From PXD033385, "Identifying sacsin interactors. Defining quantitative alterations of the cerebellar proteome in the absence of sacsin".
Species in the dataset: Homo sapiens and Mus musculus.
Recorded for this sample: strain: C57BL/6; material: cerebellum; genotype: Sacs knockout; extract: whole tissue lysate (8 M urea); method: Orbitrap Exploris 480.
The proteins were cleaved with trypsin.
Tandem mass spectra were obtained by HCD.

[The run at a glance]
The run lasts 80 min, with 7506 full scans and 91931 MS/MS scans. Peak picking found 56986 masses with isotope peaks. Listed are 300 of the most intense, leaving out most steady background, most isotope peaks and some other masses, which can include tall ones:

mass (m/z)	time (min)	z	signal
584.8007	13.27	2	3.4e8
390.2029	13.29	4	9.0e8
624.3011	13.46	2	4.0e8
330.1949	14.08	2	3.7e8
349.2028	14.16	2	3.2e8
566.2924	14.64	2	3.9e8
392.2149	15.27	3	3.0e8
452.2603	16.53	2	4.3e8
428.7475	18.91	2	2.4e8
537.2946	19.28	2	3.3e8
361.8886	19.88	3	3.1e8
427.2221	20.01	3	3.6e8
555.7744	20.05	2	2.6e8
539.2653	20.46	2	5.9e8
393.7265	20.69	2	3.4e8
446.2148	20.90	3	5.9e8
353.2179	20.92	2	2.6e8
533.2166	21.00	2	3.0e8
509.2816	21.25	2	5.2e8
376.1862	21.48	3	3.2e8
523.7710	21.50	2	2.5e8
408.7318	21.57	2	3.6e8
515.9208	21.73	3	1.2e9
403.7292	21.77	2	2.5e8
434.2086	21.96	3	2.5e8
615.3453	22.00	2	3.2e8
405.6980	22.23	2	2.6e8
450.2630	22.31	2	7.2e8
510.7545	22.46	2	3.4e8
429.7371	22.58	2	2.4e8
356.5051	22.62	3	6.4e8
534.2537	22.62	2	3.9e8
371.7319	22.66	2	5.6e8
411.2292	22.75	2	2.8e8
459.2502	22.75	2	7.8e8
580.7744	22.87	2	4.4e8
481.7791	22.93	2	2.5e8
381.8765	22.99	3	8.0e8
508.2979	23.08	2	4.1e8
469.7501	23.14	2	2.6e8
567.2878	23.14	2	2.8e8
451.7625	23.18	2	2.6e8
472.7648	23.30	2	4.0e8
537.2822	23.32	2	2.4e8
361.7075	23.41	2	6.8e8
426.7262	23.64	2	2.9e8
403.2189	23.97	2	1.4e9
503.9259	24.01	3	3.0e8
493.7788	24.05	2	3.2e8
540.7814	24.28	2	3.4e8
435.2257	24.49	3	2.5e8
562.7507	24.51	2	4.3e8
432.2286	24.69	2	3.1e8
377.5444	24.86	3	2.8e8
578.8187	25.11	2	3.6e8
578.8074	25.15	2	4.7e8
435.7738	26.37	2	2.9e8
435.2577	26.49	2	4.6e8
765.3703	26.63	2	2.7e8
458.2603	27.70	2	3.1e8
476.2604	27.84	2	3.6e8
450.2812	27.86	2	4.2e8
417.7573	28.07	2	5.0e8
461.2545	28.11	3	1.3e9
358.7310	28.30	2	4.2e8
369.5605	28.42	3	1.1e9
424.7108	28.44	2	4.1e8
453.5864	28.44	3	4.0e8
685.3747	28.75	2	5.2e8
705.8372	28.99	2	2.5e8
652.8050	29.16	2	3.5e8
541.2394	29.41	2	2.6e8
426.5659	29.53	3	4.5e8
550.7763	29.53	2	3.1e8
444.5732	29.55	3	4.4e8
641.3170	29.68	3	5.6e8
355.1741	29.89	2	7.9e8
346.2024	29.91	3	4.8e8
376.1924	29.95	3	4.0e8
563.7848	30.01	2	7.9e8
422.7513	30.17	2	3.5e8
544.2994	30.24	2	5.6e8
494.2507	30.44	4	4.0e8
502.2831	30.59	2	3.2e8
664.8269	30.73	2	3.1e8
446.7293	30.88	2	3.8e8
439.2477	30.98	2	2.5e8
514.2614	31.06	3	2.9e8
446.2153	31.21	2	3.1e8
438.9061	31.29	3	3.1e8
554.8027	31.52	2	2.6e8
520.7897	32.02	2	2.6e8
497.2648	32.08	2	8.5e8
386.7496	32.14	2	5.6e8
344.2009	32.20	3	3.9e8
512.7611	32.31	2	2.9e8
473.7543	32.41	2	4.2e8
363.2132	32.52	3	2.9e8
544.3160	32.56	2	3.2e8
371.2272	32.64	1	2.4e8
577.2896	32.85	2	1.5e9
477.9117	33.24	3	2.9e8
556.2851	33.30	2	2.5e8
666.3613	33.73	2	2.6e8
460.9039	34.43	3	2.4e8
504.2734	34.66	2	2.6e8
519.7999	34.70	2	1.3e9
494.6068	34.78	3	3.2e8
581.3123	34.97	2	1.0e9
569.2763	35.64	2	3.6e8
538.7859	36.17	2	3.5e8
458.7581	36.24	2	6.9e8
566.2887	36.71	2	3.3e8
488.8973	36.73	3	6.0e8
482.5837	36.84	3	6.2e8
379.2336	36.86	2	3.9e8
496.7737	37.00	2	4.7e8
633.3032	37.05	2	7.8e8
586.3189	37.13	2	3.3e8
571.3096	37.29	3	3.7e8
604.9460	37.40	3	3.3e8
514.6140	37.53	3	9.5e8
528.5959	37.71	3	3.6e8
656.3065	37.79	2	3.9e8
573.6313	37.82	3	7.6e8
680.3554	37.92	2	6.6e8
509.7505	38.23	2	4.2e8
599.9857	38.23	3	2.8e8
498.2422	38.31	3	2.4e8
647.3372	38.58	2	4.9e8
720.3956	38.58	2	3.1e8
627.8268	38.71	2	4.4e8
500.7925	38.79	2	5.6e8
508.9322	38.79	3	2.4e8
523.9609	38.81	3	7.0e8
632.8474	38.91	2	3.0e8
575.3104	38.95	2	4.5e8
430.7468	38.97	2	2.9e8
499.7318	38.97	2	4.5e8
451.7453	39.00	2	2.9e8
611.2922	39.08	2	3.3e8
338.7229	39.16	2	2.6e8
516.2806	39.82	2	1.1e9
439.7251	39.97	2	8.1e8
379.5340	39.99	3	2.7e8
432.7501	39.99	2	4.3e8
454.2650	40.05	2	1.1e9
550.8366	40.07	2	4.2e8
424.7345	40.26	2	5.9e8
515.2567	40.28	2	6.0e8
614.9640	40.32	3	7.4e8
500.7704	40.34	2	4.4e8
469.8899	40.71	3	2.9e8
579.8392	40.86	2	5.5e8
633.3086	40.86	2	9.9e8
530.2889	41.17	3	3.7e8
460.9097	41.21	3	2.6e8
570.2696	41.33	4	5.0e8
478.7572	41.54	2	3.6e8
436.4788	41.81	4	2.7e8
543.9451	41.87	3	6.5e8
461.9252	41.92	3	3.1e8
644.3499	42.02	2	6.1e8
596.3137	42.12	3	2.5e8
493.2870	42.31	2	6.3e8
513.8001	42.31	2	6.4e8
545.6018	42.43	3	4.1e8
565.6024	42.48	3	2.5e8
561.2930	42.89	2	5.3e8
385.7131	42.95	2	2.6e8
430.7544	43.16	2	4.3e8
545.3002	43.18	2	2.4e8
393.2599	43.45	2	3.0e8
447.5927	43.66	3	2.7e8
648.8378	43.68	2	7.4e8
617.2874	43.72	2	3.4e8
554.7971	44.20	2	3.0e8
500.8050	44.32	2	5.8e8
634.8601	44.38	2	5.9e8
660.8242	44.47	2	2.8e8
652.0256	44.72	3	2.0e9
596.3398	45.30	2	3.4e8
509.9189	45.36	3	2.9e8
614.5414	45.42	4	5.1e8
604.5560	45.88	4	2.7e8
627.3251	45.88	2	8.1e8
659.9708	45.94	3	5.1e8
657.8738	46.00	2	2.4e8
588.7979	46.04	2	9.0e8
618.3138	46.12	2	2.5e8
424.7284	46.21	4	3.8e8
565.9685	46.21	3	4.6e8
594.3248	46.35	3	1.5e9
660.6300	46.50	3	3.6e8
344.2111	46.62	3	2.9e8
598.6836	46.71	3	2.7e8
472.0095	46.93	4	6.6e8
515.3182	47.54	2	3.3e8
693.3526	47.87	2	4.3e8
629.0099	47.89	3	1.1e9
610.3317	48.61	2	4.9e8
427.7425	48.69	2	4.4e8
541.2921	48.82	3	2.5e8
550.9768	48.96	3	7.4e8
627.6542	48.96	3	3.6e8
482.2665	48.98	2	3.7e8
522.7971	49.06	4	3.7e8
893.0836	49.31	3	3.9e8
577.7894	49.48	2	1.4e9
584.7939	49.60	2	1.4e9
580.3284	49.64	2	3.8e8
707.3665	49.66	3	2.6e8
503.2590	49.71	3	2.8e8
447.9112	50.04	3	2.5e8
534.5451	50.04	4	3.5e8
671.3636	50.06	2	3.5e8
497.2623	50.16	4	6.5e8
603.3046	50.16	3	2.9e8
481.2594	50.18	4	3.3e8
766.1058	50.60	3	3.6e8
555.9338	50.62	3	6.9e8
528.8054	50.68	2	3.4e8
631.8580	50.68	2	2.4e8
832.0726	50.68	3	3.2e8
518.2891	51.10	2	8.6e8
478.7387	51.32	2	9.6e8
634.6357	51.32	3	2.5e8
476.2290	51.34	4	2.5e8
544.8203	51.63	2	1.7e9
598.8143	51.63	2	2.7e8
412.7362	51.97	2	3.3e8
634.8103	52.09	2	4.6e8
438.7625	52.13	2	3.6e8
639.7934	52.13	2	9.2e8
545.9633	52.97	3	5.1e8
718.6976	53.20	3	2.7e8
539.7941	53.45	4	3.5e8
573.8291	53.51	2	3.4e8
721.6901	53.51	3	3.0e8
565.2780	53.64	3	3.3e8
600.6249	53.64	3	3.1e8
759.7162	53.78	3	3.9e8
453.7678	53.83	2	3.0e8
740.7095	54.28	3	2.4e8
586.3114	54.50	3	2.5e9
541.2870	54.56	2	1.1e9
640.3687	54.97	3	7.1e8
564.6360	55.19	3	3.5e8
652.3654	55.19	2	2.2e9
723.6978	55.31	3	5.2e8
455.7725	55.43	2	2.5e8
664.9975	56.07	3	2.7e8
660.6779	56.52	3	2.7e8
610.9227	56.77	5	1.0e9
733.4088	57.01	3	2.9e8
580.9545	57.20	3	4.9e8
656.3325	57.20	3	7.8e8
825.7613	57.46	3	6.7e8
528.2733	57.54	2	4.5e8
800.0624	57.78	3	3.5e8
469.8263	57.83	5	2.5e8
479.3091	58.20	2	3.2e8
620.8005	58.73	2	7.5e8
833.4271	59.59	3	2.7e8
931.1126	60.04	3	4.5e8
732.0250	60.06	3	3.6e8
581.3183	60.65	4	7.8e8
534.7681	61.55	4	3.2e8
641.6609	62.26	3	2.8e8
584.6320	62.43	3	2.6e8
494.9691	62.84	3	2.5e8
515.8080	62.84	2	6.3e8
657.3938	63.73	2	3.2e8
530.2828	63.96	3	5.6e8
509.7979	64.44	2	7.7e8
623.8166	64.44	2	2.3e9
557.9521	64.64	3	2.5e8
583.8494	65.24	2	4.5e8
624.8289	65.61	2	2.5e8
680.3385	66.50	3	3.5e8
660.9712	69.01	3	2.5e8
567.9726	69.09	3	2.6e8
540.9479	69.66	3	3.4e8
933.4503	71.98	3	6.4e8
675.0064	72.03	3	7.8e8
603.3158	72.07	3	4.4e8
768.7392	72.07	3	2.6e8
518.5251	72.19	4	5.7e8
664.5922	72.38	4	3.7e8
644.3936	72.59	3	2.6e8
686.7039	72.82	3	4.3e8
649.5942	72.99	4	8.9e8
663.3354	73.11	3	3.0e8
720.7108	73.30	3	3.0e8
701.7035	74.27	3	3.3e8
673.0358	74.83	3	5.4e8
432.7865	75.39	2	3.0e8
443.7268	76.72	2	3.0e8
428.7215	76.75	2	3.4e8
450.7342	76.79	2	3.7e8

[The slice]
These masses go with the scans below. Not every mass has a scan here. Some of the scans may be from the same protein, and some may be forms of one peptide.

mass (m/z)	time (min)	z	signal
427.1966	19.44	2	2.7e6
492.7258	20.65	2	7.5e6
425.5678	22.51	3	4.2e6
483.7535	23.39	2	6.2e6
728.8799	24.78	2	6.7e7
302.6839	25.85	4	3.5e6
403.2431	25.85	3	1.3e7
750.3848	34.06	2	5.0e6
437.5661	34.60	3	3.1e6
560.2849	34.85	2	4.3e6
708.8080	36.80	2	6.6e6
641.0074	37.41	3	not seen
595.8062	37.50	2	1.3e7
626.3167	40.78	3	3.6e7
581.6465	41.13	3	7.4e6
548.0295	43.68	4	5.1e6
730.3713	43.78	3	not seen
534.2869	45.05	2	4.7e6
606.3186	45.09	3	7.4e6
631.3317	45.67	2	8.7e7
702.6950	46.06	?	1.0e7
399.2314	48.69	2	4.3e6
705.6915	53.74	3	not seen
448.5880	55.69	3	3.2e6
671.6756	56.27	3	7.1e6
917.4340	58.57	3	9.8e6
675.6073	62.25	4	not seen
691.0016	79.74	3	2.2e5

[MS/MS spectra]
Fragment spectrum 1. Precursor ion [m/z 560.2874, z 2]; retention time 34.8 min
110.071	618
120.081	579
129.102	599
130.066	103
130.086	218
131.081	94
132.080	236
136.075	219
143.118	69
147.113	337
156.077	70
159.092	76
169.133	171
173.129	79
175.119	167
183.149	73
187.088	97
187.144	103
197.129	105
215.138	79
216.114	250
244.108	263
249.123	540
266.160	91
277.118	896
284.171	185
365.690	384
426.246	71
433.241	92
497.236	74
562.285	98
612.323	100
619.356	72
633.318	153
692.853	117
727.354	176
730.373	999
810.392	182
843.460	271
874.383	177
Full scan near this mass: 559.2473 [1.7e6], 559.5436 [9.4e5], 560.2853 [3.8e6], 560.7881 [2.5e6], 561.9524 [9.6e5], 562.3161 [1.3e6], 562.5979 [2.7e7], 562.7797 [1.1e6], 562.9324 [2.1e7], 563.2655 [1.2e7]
Peak labels:
ion	m/z
y(1)	147.113
y(4)	433.241
y(5)	562.285
y(6)	633.318
y(7)	730.373
y(7)++	365.690
y(8)	843.460
b(2)	277.118
y(1)-H2O	129.102
y(1)-NH3	130.086
a(2)	249.123
int PAEAQ	497.236
immonium F	120.081
Suggested sequence: FELPAEAQSK, almost certain
Source protein: Pyruvate dehydrogenase E1 component subunit beta, mitochondrial (Pdhb, Q9D051)

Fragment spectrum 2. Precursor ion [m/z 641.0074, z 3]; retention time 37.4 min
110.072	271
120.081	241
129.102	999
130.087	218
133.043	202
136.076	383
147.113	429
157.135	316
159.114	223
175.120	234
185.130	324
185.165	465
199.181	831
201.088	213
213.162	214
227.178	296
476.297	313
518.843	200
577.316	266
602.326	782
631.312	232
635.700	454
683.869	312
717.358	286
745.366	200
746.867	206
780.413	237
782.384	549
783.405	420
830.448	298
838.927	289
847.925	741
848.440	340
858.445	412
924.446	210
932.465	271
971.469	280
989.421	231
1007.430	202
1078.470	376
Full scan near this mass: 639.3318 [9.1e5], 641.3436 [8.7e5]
Peak labels:
ion	m/z
y(1)	175.120
y(6)	602.326
y(7)	717.358
y(8)	830.448
y(14)++	683.869
y(16)++	783.405
y(17)++	847.925
b(2)	227.178
y(17)-H2O++	838.927
a(2)	199.181
immonium H	110.072
Suggested sequence: LLEAQAGTGHIIDPATSAR, highly likely
Source protein: Plectin (Plec, Q9QXS1)

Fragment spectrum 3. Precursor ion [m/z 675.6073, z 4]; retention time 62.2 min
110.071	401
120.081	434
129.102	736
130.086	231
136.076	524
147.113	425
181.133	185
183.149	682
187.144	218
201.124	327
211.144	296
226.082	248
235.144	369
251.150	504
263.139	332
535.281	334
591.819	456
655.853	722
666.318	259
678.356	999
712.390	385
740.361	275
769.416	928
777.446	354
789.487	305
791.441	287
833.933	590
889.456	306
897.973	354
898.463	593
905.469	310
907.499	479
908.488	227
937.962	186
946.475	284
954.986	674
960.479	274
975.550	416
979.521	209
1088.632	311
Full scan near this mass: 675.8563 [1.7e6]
Peak labels:
ion	m/z
y(3)+++	130.086
y(9)++	535.281
y(10)++	591.819
y(11)++	655.853
y(12)++	712.390
y(13)++	769.416
y(14)++	833.933
y(15)++	897.973
y(16)++	954.986
b(2)	251.150
b(6)	678.356
b(7)	791.441
b(8)	905.469
b(15)++	889.456
y(16)-NH3++	946.475
immonium H	110.071
immonium F	120.081
immonium Y	136.076
Suggested sequence: LHIAQDINQENLQLFLGSYNGRR, almost certain
Source protein: Protein NDRG3 (Ndrg3, Q9QYF9)

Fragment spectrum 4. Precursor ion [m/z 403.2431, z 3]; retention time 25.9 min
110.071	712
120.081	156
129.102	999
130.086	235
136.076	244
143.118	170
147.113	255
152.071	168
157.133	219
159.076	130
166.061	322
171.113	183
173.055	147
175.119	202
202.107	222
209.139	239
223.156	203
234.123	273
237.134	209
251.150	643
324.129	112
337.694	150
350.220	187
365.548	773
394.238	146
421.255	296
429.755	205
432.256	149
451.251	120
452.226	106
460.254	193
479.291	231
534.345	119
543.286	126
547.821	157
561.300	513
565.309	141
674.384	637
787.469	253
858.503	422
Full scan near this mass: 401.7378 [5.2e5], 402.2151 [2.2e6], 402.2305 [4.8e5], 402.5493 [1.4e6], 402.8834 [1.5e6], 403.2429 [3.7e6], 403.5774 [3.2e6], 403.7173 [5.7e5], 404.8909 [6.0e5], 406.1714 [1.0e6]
Peak labels:
ion	m/z
y(1)	147.113
y(3)	432.256
y(4)	561.300
y(5)	674.384
y(5)++	337.694
y(6)	787.469
y(6)++	394.238
y(7)	858.503
y(7)++	429.755
y(8)++	479.291
y(9)++	547.821
y(9)+++	365.548
b(2)	251.150
b(3)	350.220
b(4)	421.255
b(5)	534.345
y(1)-H2O	129.102
y(1)-NH3	130.086
y(4)-H2O	543.286
a(2)	223.156
int VA-CO	143.118
int VA	171.113
int HV-CO	209.139
int HV	237.134
immonium H	110.071
Suggested sequence: LHVAILEREK, almost certain
Source protein: Plectin (Plec, Q9QXS1)

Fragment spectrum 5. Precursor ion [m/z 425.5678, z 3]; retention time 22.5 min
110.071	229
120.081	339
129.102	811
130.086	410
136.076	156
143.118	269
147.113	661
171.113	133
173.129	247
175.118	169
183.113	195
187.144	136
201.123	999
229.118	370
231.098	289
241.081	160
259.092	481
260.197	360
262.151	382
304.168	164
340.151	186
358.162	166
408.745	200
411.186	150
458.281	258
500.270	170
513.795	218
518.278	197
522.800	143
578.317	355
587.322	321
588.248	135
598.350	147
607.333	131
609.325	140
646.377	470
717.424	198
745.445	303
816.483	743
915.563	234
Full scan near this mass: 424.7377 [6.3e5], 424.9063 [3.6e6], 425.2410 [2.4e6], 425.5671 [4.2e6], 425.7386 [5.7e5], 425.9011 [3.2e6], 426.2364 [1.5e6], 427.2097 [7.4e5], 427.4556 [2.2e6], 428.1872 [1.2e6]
Peak labels:
ion	m/z
y(1)	147.113
y(2)	260.197
y(6)	717.424
y(1)-H2O	129.102
y(1)-NH3	130.086
Suggested sequence: MQAVQEATRLK, more likely than not
Source protein: Plectin (Plec, Q9QXS1), if the peptide is right

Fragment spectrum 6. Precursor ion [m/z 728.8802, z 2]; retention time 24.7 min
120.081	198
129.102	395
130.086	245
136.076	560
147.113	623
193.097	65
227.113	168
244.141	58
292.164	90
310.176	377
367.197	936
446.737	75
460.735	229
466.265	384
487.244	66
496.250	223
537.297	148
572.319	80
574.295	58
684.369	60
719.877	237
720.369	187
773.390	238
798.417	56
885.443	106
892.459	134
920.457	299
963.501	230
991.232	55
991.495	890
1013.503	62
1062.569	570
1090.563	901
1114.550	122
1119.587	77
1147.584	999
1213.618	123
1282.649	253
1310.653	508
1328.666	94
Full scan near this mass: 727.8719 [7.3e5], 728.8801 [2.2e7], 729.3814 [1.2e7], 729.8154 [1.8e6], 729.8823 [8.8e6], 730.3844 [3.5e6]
Peak labels:
ion	m/z
y(1)	147.113
y(2)	310.176
y(3)	367.197
y(4)	466.265
y(5)	537.297
y(6)	684.369
y(7)	798.417
y(8)	885.443
y(9)	1013.503
y(10)	1114.550
y(11)	1213.618
b(2)	244.141
b(5)	572.319
b(7)	773.390
b(8)	920.457
b(8)++	460.735
b(9)	991.495
b(9)++	496.250
b(10)	1090.563
b(11)	1147.584
b(11)++	574.295
b(12)	1310.653
y(1)-H2O	129.102
y(1)-NH3	130.086
y(2)-H2O	292.164
b(2)-NH3	227.113
b(9)-H2O++	487.244
a(8)	892.459
a(9)	963.501
a(10)	1062.569
a(11)	1119.587
a(12)	1282.649
precursor-H2O++	719.877
precursor-NH3++	720.369
immonium F	120.081
immonium Y	136.076
Suggested sequence: SRVTQSNFAVGYK, almost certain
Source protein: Non-selective voltage-gated ion channel VDAC1 (Vdac1, Q60932)

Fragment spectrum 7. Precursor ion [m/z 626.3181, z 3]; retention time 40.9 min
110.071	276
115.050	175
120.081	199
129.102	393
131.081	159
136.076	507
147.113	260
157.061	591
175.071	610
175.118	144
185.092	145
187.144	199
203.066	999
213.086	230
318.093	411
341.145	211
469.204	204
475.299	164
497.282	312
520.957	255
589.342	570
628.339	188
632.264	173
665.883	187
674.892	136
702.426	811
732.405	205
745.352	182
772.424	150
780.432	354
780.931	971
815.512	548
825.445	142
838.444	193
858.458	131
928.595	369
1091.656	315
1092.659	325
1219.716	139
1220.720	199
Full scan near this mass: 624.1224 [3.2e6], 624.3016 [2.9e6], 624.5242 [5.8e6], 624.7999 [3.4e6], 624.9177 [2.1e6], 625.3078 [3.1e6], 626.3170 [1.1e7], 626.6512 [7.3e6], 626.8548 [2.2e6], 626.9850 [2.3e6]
Peak labels:
ion	m/z
y(1)	147.113
y(4)	475.299
y(5)	589.342
y(6)	702.426
y(7)	815.512
y(8)	928.595
y(9)	1091.656
y(10)	1219.716
y(13)++	780.432
b(2)	203.066
b(3)	318.093
y(1)-H2O	129.102
y(11)-NH3++	665.883
a(2)	175.071
int DP-CO	185.092
int DP	213.086
int PDQ	341.145
int PDQQ	469.204
int PDQQY	632.264
int PDQQYL	745.352
immonium Y	136.076
y(9) iso1	1092.659
y(10) iso1	1220.720
Suggested sequence: SDDPDQQYLILNTARK, almost certain
Source protein: Vacuolar protein sorting-associated protein 35 (Vps35, Q9EQH3)

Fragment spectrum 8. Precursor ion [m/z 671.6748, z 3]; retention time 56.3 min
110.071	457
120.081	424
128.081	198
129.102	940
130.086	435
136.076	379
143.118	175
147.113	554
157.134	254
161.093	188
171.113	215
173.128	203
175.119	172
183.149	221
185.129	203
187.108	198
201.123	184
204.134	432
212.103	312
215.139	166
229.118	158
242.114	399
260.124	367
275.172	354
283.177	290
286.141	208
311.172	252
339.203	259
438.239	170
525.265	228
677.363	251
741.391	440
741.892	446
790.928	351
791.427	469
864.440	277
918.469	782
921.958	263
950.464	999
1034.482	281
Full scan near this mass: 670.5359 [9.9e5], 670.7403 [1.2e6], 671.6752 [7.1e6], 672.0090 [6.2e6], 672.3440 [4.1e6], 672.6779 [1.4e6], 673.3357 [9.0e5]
Peak labels:
ion	m/z
y(1)	147.113
y(2)	204.134
y(3)	275.172
y(4)	438.239
y(5)	525.265
y(14)++	741.391
y(15)++	790.928
y(16)++	864.440
y(17)++	921.958
y(18)++	950.464
b(2)	171.113
b(3)	286.141
y(1)-H2O	129.102
y(1)-NH3	130.086
y(2)-NH3	187.108
y(6)-NH3++	311.172
y(8)-NH3	791.427
y(18)-CH4SO++	918.469
a(2)	143.118
int LS-CO	173.128
int LS	201.123
int VE	229.118
int GPS	242.114
immonium F	120.081
immonium Y	136.076
y(14)++ iso1	741.892
Suggested sequence: IGDM[Oxidation]VEFRGPSGLLSYAGK, almost certain
Source protein: NADH-cytochrome b5 reductase 1 (Cyb5r1, Q9DB73)

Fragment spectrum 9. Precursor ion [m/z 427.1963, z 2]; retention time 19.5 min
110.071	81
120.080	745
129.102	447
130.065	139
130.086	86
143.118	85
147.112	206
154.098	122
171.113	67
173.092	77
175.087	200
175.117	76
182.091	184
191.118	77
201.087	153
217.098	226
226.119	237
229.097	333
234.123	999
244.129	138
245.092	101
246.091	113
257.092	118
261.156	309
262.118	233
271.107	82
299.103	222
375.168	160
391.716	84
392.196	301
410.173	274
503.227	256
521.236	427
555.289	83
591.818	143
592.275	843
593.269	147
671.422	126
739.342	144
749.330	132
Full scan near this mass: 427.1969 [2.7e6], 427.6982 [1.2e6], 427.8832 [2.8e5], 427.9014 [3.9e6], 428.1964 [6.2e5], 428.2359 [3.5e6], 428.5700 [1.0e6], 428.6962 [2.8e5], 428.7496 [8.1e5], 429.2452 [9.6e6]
Peak labels:
ion	m/z
y(1)	147.112
y(2)	261.156
y(3)	392.196
y(4)	521.236
y(5)	592.275
y(6)	739.342
b(2)	262.118
y(1)-H2O	129.102
y(1)-NH3	130.086
y(2)-NH3	244.129
y(3)-NH3	375.168
y(4)-H2O	503.227
b(2)-NH3	245.092
a(2)	234.123
int AE-CO	173.092
int AE	201.087
int MN	246.091
immonium F	120.080
Suggested sequence: NFAEMNK, almost certain
Source protein: Vacuolar protein sorting-associated protein 35 (Vps35, Q9EQH3)

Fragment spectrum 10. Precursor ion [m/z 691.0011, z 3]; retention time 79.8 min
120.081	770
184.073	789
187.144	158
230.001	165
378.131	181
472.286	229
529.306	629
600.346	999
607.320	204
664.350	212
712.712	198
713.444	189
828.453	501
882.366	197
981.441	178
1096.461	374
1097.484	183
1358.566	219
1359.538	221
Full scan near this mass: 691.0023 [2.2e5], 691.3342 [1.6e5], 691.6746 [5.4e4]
Peak labels:
ion	m/z
y(4)	472.286
y(5)	529.306
y(6)	600.346
y(8)	828.453
b(5)	607.320
b(6)	664.350
b(8)	882.366
b(9)	981.441
b(10)	1096.461
b(12)	1358.566
int DFD	378.131
immonium F	120.081
Suggested sequence: EHINLGCDVDFDIAGPSIR, almost certain
Source protein: Non-selective voltage-gated ion channel VDAC1 (Vdac1, Q60932)

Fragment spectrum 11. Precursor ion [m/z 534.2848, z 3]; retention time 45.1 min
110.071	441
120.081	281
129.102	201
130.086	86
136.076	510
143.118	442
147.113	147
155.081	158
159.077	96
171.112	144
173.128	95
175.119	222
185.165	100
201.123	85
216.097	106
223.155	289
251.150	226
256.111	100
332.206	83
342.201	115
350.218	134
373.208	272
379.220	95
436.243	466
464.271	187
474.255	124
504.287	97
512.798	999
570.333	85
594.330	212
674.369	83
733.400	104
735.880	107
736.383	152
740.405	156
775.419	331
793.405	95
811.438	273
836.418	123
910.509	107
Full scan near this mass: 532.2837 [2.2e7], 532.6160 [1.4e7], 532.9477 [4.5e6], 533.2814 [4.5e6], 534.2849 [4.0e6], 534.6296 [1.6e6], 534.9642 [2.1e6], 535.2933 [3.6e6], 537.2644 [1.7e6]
Peak labels:
ion	m/z
y(1)	147.113
y(3)	373.208
b(8)	740.405
y(1)-H2O	129.102
y(1)-NH3	130.086
Suggested sequence: AAVQAAEVKVDGSEPK at M+2, less likely or QAAGGLQAELMRAQR at M+1, less likely
More than one sequence is compatible with the scan.
Source protein: Lysine--tRNA ligase (KARS1, Q15046, Homo sapiens), if the peptide is right

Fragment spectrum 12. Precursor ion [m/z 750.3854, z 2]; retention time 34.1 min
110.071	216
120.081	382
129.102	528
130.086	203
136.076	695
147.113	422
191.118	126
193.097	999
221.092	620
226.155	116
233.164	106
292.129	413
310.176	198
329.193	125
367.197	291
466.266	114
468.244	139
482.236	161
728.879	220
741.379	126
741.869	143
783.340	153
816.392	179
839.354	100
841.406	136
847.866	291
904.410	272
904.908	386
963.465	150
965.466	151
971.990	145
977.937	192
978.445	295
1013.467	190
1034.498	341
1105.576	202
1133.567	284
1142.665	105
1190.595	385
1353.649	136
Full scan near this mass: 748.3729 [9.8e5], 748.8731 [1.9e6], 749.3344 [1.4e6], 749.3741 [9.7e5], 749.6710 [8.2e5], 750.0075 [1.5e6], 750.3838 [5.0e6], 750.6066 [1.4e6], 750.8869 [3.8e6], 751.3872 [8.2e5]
Peak labels: nothing assigned
Suggested sequence: unassigned

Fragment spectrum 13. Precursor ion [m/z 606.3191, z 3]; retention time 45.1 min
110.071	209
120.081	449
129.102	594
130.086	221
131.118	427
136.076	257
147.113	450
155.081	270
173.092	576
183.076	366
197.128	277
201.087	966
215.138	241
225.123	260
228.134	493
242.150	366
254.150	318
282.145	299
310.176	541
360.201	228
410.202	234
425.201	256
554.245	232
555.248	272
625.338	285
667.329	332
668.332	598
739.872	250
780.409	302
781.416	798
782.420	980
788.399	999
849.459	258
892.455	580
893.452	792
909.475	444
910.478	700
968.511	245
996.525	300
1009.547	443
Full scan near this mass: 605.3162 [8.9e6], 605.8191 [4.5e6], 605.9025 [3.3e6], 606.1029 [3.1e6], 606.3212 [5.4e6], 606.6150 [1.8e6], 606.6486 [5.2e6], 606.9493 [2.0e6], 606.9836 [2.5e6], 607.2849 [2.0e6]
Peak labels:
ion	m/z
y(3)	360.201
y(7)	849.459
y(8)	996.525
y(11)++	625.338
y(13)++	739.872
y(14)++	788.399
b(2)	242.150
b(2)-NH3	225.123
immonium F	120.081
Suggested sequence: IQPNDGPVFFKVDGQR, highly likely
Source protein: CB1 cannabinoid receptor-interacting protein 1 (Cnrip1, Q5M8N0)

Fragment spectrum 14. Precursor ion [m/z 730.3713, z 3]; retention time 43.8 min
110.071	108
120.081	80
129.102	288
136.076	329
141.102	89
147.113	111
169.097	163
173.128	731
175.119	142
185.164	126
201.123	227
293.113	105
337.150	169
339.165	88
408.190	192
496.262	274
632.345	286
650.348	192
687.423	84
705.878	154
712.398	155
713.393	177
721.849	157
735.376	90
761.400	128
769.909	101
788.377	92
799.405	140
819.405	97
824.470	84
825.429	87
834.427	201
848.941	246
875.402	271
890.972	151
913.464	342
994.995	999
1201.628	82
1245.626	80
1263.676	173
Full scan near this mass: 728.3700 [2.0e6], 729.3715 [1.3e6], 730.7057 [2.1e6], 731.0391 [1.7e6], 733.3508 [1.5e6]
Peak labels:
ion	m/z
y(1)	175.119
y(4)	496.262
y(7)	875.402
y(12)++	735.376
y(13)++	799.405
y(14)++	848.941
y(15)++	913.464
y(16)++	994.995
b(2)	201.123
b(10)	1201.628
a(2)	173.128
int YE	293.113
immonium H	110.071
immonium Y	136.076
Suggested sequence: SIYEVQRPDLISYEPHSR, almost certain
Source protein: Actin-binding LIM protein 3 (Ablim3, Q69ZX8)

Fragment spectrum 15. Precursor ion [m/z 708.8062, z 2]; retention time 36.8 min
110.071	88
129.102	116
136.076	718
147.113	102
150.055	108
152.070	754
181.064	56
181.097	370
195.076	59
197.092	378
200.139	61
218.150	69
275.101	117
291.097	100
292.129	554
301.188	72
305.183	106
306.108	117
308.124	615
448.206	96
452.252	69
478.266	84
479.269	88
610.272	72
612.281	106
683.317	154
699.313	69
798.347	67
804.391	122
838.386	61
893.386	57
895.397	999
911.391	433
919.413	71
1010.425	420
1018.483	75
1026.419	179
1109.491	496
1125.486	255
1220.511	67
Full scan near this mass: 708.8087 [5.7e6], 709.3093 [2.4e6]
Peak labels:
ion	m/z
y(1)	147.113
y(2)	218.150
y(3)	305.183
y(4)	452.252
y(5)	612.281
y(6)	683.317
y(7)	798.347
y(8)	911.391
y(9)	1026.419
y(10)	1125.486
b(2)	292.129
y(1)-H2O	129.102
y(2)-H2O	200.139
y(8)-H2O	893.386
b(2)-NH3	275.101
immonium Y	136.076
Suggested sequence: YQVDP[Oxidation]DAC[Carbamidomethyl]FSAK, more likely than not
Source protein: Non-selective voltage-gated ion channel VDAC1 (Vdac1, Q60932), if the peptide is right

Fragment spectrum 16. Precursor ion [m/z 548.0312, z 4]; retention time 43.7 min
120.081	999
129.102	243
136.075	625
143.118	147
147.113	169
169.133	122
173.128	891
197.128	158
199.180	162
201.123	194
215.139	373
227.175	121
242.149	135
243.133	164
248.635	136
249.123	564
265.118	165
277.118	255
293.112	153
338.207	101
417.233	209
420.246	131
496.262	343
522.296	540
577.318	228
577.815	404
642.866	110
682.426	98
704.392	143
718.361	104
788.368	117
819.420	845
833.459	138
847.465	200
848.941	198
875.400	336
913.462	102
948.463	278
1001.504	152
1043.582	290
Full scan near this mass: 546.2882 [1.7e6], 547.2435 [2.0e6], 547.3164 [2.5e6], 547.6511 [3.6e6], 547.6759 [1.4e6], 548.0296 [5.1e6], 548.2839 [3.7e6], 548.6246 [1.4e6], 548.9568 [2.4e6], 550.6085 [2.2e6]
The same neutral mass as scan 14, in a different charge state and at about the same time. Recurring here: scan 14's b(2), y(4), y(7), y(14)++ and y(15)++.
Peak labels:
ion	m/z
y(4)	496.262
y(4)++	248.635
y(6)	788.368
y(7)	875.400
y(14)++	848.941
y(15)++	913.462
b(2)	201.123
a(2)	173.128
immonium Y	136.075
Suggested sequence: SIYEVQRPDLISYEPHSR, highly likely
Source protein: Actin-binding LIM protein 3 (Ablim3, Q69ZX8)

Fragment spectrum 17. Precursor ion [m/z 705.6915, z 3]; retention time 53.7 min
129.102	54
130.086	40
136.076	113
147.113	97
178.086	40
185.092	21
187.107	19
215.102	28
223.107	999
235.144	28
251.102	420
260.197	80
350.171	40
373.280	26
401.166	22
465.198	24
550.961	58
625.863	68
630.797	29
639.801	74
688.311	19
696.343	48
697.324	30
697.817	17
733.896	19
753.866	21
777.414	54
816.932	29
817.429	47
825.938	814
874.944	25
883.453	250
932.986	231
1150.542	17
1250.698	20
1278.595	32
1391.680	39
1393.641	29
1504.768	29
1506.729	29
Peak labels:
ion	m/z
y(1)	147.113
y(2)	260.197
y(3)	373.280
y(10)	1250.698
y(10)++	625.863
y(12)++	733.896
y(13)++	777.414
y(14)++	825.938
y(15)++	883.453
y(16)++	932.986
b(2)	251.102
b(3)	350.171
b(4)	465.198
y(1)-H2O	129.102
y(1)-NH3	130.086
y(14)-H2O++	816.932
y(14)-NH3++	817.429
y(15)-NH3++	874.944
a(2)	223.107
int PS	185.092
int VD-CO	187.107
int VD	215.102
int DPST	401.166
immonium Y	136.076
Suggested sequence: SYVDPSTDERLSYTQLLK, almost certain
Source protein: Plectin (Plec, Q9QXS1)

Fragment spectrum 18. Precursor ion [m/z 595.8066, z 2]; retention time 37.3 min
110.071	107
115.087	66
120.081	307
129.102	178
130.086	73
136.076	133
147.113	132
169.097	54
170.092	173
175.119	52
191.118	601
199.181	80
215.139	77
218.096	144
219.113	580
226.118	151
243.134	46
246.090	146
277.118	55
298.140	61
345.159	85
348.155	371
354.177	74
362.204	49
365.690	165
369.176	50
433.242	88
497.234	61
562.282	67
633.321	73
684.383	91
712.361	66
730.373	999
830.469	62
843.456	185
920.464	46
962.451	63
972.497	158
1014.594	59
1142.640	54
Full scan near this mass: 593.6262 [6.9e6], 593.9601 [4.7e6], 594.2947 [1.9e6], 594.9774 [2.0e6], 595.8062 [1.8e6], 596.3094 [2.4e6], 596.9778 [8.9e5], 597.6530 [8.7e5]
Against scan 1, this peptide measures about 71.04 Da heavier. Shared peaks include that scan's y(1), y(4), y(5), y(6), y(7), y(7)++ and y(8). Moved by the same mass: scan 1's b(2) to 348.155 (b(3) here).
Peak labels:
ion	m/z
y(1)	147.113
y(3)	362.204
y(4)	433.242
y(5)	562.282
y(6)	633.321
y(7)	730.373
y(7)++	365.690
y(8)	843.456
y(9)	972.497
b(2)	219.113
b(3)	348.155
y(1)-H2O	129.102
y(1)-NH3	130.086
y(7)-H2O	712.361
a(2)	191.118
int PA	169.097
int EL-CO	215.139
int EL	243.134
int FE	277.118
int PAE	298.140
int PAEA	369.176
int PAEAQ	497.234
immonium F	120.081
Suggested sequence: AFELPAEAQSK, almost certain
Source protein: Pyruvate dehydrogenase E1 component subunit beta, mitochondrial (Pdhb, Q9D051)

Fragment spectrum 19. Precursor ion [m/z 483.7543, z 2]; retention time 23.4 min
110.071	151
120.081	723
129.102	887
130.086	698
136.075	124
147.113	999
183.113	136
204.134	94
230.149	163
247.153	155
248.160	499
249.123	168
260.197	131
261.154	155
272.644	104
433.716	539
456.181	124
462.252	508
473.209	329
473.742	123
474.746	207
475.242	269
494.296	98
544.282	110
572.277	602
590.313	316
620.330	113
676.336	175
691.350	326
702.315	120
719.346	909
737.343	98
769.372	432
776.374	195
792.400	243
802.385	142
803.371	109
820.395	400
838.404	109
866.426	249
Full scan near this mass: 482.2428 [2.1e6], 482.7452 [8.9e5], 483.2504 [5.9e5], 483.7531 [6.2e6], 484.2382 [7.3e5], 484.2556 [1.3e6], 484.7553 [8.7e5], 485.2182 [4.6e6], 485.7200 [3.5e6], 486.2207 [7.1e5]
Peak labels:
ion	m/z
y(1)	147.113
y(2)	248.160
y(4)	494.296
b(4)	473.209
b(5)	572.277
b(6)	719.346
b(7)	820.395
y(1)-H2O	129.102
y(1)-NH3	130.086
y(2)-H2O	230.149
b(4)-NH3	456.181
b(6)-NH3	702.315
b(7)-H2O	802.385
b(7)-NH3	803.371
a(5)	544.282
a(6)	691.350
a(7)	792.400
precursor-H2O++	474.746
precursor-NH3++	475.242
int FT	249.123
immonium F	120.081
Suggested sequence: [Carbamyl]-SARDVFTK, highly likely
Source protein: Non-selective voltage-gated ion channel VDAC1 (Vdac1, Q60932)

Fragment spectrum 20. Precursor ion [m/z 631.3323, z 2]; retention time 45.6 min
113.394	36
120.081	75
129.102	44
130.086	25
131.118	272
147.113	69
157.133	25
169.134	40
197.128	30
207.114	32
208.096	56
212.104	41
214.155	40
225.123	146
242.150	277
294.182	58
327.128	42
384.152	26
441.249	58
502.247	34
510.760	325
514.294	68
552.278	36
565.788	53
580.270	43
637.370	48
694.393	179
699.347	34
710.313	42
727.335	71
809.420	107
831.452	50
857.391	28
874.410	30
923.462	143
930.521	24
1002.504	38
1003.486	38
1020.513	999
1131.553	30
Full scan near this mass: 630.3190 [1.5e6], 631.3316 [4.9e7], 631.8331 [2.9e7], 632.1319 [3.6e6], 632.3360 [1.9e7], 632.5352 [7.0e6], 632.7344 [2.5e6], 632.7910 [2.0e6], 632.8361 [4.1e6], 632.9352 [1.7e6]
Compared with scan 13, this peptide measures about 555.29 Da lighter. Recurring here: that scan's b(2). Moved by the same mass, divided by the ion's charge: that scan's y(7) to 294.182 (y(2) here), y(8) to 441.249 (y(3) here), y(14)++ to 510.760 (y(9)++ here).
Peak labels:
ion	m/z
y(1)	147.113
y(2)	294.182
y(3)	441.249
y(5)	637.370
y(6)	694.393
y(7)	809.420
y(8)	923.462
y(9)	1020.513
y(9)++	510.760
b(2)	242.150
y(1)-H2O	129.102
y(1)-NH3	130.086
y(9)-H2O	1002.504
y(9)-NH3	1003.486
y(9)-NH3++	502.247
y(10)-NH3	1131.553
y(10)-H2O++	565.788
b(2)-NH3	225.123
a(2)	214.155
int PV-CO	169.134
int PV	197.128
int PN	212.104
int PND	327.128
int PNDG	384.152
int PNDGPV	580.270
immonium F	120.081
Suggested sequence: IQPNDGPVFFK, almost certain
Source protein: CB1 cannabinoid receptor-interacting protein 1 (Cnrip1, Q5M8N0)

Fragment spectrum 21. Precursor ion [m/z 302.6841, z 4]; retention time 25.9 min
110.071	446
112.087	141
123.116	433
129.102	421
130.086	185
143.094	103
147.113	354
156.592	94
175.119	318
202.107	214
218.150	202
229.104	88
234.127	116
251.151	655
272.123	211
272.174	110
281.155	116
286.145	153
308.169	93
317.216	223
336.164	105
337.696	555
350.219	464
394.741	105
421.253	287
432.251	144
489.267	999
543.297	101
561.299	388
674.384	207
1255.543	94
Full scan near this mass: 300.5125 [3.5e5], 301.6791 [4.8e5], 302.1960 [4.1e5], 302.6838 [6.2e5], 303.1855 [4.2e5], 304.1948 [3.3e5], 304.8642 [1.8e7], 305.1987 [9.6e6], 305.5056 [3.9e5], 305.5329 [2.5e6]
The same neutral mass as scan 4, in a different charge state and at about the same time. Recurring here: scan 4's b(2), b(3), b(4), y(1), y(4), y(5) and y(5)++.
Peak labels:
ion	m/z
y(1)	147.113
y(4)	561.299
y(4)++	281.155
y(5)	674.384
y(5)++	337.696
b(2)	251.151
b(3)	350.219
b(4)	421.253
y(1)-H2O	129.102
y(1)-NH3	130.086
int HVA	308.169
immonium H	110.071
immonium R-NH3	112.087
Suggested sequence: LHVAILEREK, almost certain
Source protein: Plectin (Plec, Q9QXS1)

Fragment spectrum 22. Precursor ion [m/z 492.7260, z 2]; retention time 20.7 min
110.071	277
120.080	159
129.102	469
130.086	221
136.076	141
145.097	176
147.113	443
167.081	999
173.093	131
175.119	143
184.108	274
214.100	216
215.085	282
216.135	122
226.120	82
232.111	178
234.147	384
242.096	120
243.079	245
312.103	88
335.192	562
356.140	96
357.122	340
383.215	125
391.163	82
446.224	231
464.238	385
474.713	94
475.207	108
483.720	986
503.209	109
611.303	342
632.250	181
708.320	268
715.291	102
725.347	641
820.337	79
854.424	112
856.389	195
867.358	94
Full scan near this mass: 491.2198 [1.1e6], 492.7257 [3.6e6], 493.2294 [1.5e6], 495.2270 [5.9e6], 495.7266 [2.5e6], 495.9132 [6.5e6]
Peak labels:
ion	m/z
y(1)	147.113
y(2)	234.147
y(3)	335.192
y(4)	464.238
y(5)	611.303
y(6)	725.347
y(7)	856.389
y(1)-H2O	129.102
y(1)-NH3	130.086
y(2)-H2O	216.135
y(4)-H2O	446.224
y(6)-NH3	708.320
b(2)-H2O	242.096
b(2)-NH3	243.079
b(3)-H2O	356.140
b(3)-NH3	357.122
b(4)-H2O	503.209
b(5)-H2O	632.250
b(7)-H2O	820.337
a(2)	232.111
precursor-H2O++	483.720
int NFE	391.163
immonium F	120.080
Suggested sequence: QMNFETSK, almost certain
Source protein: Non-selective voltage-gated ion channel VDAC1 (Vdac1, Q60932)

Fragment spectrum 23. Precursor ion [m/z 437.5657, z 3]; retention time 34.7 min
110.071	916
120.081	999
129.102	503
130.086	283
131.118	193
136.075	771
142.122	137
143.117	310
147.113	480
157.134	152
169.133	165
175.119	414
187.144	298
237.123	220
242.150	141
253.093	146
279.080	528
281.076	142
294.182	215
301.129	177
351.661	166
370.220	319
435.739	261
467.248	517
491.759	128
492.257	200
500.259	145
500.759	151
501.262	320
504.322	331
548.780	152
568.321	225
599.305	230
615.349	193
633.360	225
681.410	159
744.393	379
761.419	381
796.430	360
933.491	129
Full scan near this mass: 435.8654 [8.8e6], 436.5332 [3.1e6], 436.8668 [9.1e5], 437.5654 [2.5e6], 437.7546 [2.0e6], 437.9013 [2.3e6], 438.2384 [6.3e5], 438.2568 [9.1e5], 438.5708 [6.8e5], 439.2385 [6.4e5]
Peak labels:
ion	m/z
y(1)	147.113
y(5)	568.321
y(6)	681.410
y(7)	796.430
y(8)	933.491
y(8)++	467.248
y(9)++	548.780
y(10)++	599.305
y(1)-H2O	129.102
y(1)-NH3	130.086
a(2)	187.144
immonium H	110.071
immonium Y	136.075
Suggested sequence: LTYHDIGLNHK, almost certain
Source protein: Protein NDRG3 (Ndrg3, Q9QYF9)

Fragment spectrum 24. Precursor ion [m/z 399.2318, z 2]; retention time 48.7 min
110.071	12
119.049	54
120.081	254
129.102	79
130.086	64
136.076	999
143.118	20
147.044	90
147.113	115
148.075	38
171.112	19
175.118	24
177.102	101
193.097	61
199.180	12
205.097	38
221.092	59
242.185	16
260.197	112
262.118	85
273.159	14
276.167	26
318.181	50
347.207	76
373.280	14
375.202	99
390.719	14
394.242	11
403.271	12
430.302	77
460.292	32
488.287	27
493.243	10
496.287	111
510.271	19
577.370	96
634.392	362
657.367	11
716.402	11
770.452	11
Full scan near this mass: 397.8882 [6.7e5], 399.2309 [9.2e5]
Peak labels:
ion	m/z
y(1)	147.113
y(2)	260.197
y(3)	373.280
y(4)	430.302
y(5)	577.370
y(6)	634.392
b(2)	221.092
y(1)-H2O	129.102
y(1)-NH3	130.086
y(2)-H2O	242.185
a(2)	193.097
precursor-NH3++	390.719
int GL-CO	143.118
int GL	171.112
int GF-CO	177.102
int GF	205.097
int GFG	262.118
int FGL	318.181
int GFGL	375.202
immonium F	120.081
immonium Y	136.076
Suggested sequence: YGFGLIK, almost certain
Source protein: Non-selective voltage-gated ion channel VDAC1 (Vdac1, Q60932)

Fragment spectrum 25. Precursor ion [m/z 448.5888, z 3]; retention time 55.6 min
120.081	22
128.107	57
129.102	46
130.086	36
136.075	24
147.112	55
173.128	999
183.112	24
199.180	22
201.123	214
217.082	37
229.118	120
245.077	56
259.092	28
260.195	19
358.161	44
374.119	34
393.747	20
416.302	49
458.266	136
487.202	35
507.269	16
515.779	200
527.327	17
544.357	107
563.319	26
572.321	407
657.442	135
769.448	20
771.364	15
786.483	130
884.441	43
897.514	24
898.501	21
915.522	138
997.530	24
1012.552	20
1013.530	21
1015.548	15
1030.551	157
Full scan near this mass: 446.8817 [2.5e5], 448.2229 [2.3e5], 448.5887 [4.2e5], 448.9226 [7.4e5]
Peak labels:
ion	m/z
y(1)	147.112
y(2)	260.195
y(3)	416.302
y(4)	544.357
y(5)	657.442
y(6)	786.483
y(6)++	393.747
y(7)	915.522
y(7)++	458.266
y(8)	1030.551
y(8)++	515.779
y(9)++	572.321
b(2)	201.123
y(1)-H2O	129.102
y(1)-NH3	130.086
y(4)-NH3	527.327
y(6)-NH3	769.448
y(7)-H2O	897.514
y(7)-NH3	898.501
y(8)-NH3	1013.530
y(8)-NH3++	507.269
y(9)-H2O++	563.319
b(2)-H2O	183.112
a(2)	173.128
int DE-CO	217.082
int LD	229.118
int DE	245.077
int EE	259.092
int LDE	358.161
int DEE	374.119
int LDEE	487.202
Suggested sequence: SILDEELQRLK, almost certain
Source protein: Plectin (Plec, Q9QXS1)

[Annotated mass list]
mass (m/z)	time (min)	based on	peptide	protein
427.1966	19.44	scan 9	NFAEMNK	Vps35
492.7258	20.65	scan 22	QMNFETSK	Vdac1
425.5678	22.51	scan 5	MQAVQEATRLK (uncertain)	Plec, if the peptide is right
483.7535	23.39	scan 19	[Carbamyl]-SARDVFTK	Vdac1
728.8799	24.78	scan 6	SRVTQSNFAVGYK	Vdac1
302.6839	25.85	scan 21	LHVAILEREK	Plec
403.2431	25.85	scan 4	LHVAILEREK	Plec
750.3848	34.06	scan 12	unlabelled	-
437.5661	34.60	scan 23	LTYHDIGLNHK	Ndrg3
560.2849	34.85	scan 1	FELPAEAQSK	Pdhb
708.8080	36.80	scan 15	YQVDP[Oxidation]DAC[Carbamidomethyl]FSAK (uncertain)	Vdac1, if the peptide is right
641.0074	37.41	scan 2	LLEAQAGTGHIIDPATSAR	Plec
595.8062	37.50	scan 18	AFELPAEAQSK	Pdhb
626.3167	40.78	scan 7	SDDPDQQYLILNTARK	Vps35
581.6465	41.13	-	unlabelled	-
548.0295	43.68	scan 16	SIYEVQRPDLISYEPHSR	Ablim3
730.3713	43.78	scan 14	SIYEVQRPDLISYEPHSR	Ablim3
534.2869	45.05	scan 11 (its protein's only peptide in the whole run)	AAVQAAEVKVDGSEPK at M+2 (only a guess)	KARS1, if the peptide is right (rests on one peptide)
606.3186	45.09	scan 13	IQPNDGPVFFKVDGQR	Cnrip1
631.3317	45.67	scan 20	IQPNDGPVFFK	Cnrip1
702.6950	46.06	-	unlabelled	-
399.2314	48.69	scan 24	YGFGLIK	Vdac1
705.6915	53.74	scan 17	SYVDPSTDERLSYTQLLK	Plec
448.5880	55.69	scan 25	SILDEELQRLK	Plec
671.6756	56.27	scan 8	IGDM[Oxidation]VEFRGPSGLLSYAGK	Cyb5r1
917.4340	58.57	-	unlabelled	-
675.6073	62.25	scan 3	LHIAQDINQENLQLFLGSYNGRR	Ndrg3
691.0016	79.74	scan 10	EHINLGCDVDFDIAGPSIR	Vdac1

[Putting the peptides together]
- Scans 1 and 18: 2 peptides of Pyruvate dehydrogenase E1 component subunit beta, mitochondrial (Pdhb, Q9D051). These scans cover residues 209-219 of its 359 residues.
- Scans 2, 4, 17, 21 and 25: 4 peptides of Plectin (Plec, Q9QXS1). These scans cover residues 521-530, 2348-2358, 3201-3219 and 3989-4006 of its 4691 residues. Scan 5 may belong here too.
- Scans 3 and 23: 2 peptides of Protein NDRG3 (Ndrg3, Q9QYF9). These scans cover residues 58-68 and 211-233 of its 375 residues.
- Scans 6, 10, 19, 22 and 24: 5 peptides of Non-selective voltage-gated ion channel VDAC1 (Vdac1, Q60932). These scans cover residues 26-33, 35-41, 134-152 and 167-187 of its 296 residues. Scan 15 may belong here too.
- Scans 7 and 9: 2 peptides of Vacuolar protein sorting-associated protein 35 (Vps35, Q9EQH3). These scans cover residues 186-192 and 500-515 of its 796 residues.
- Scans 13 and 20: 2 peptides of CB1 cannabinoid receptor-interacting protein 1 (Cnrip1, Q5M8N0). These scans cover residues 16-31 of its 164 residues.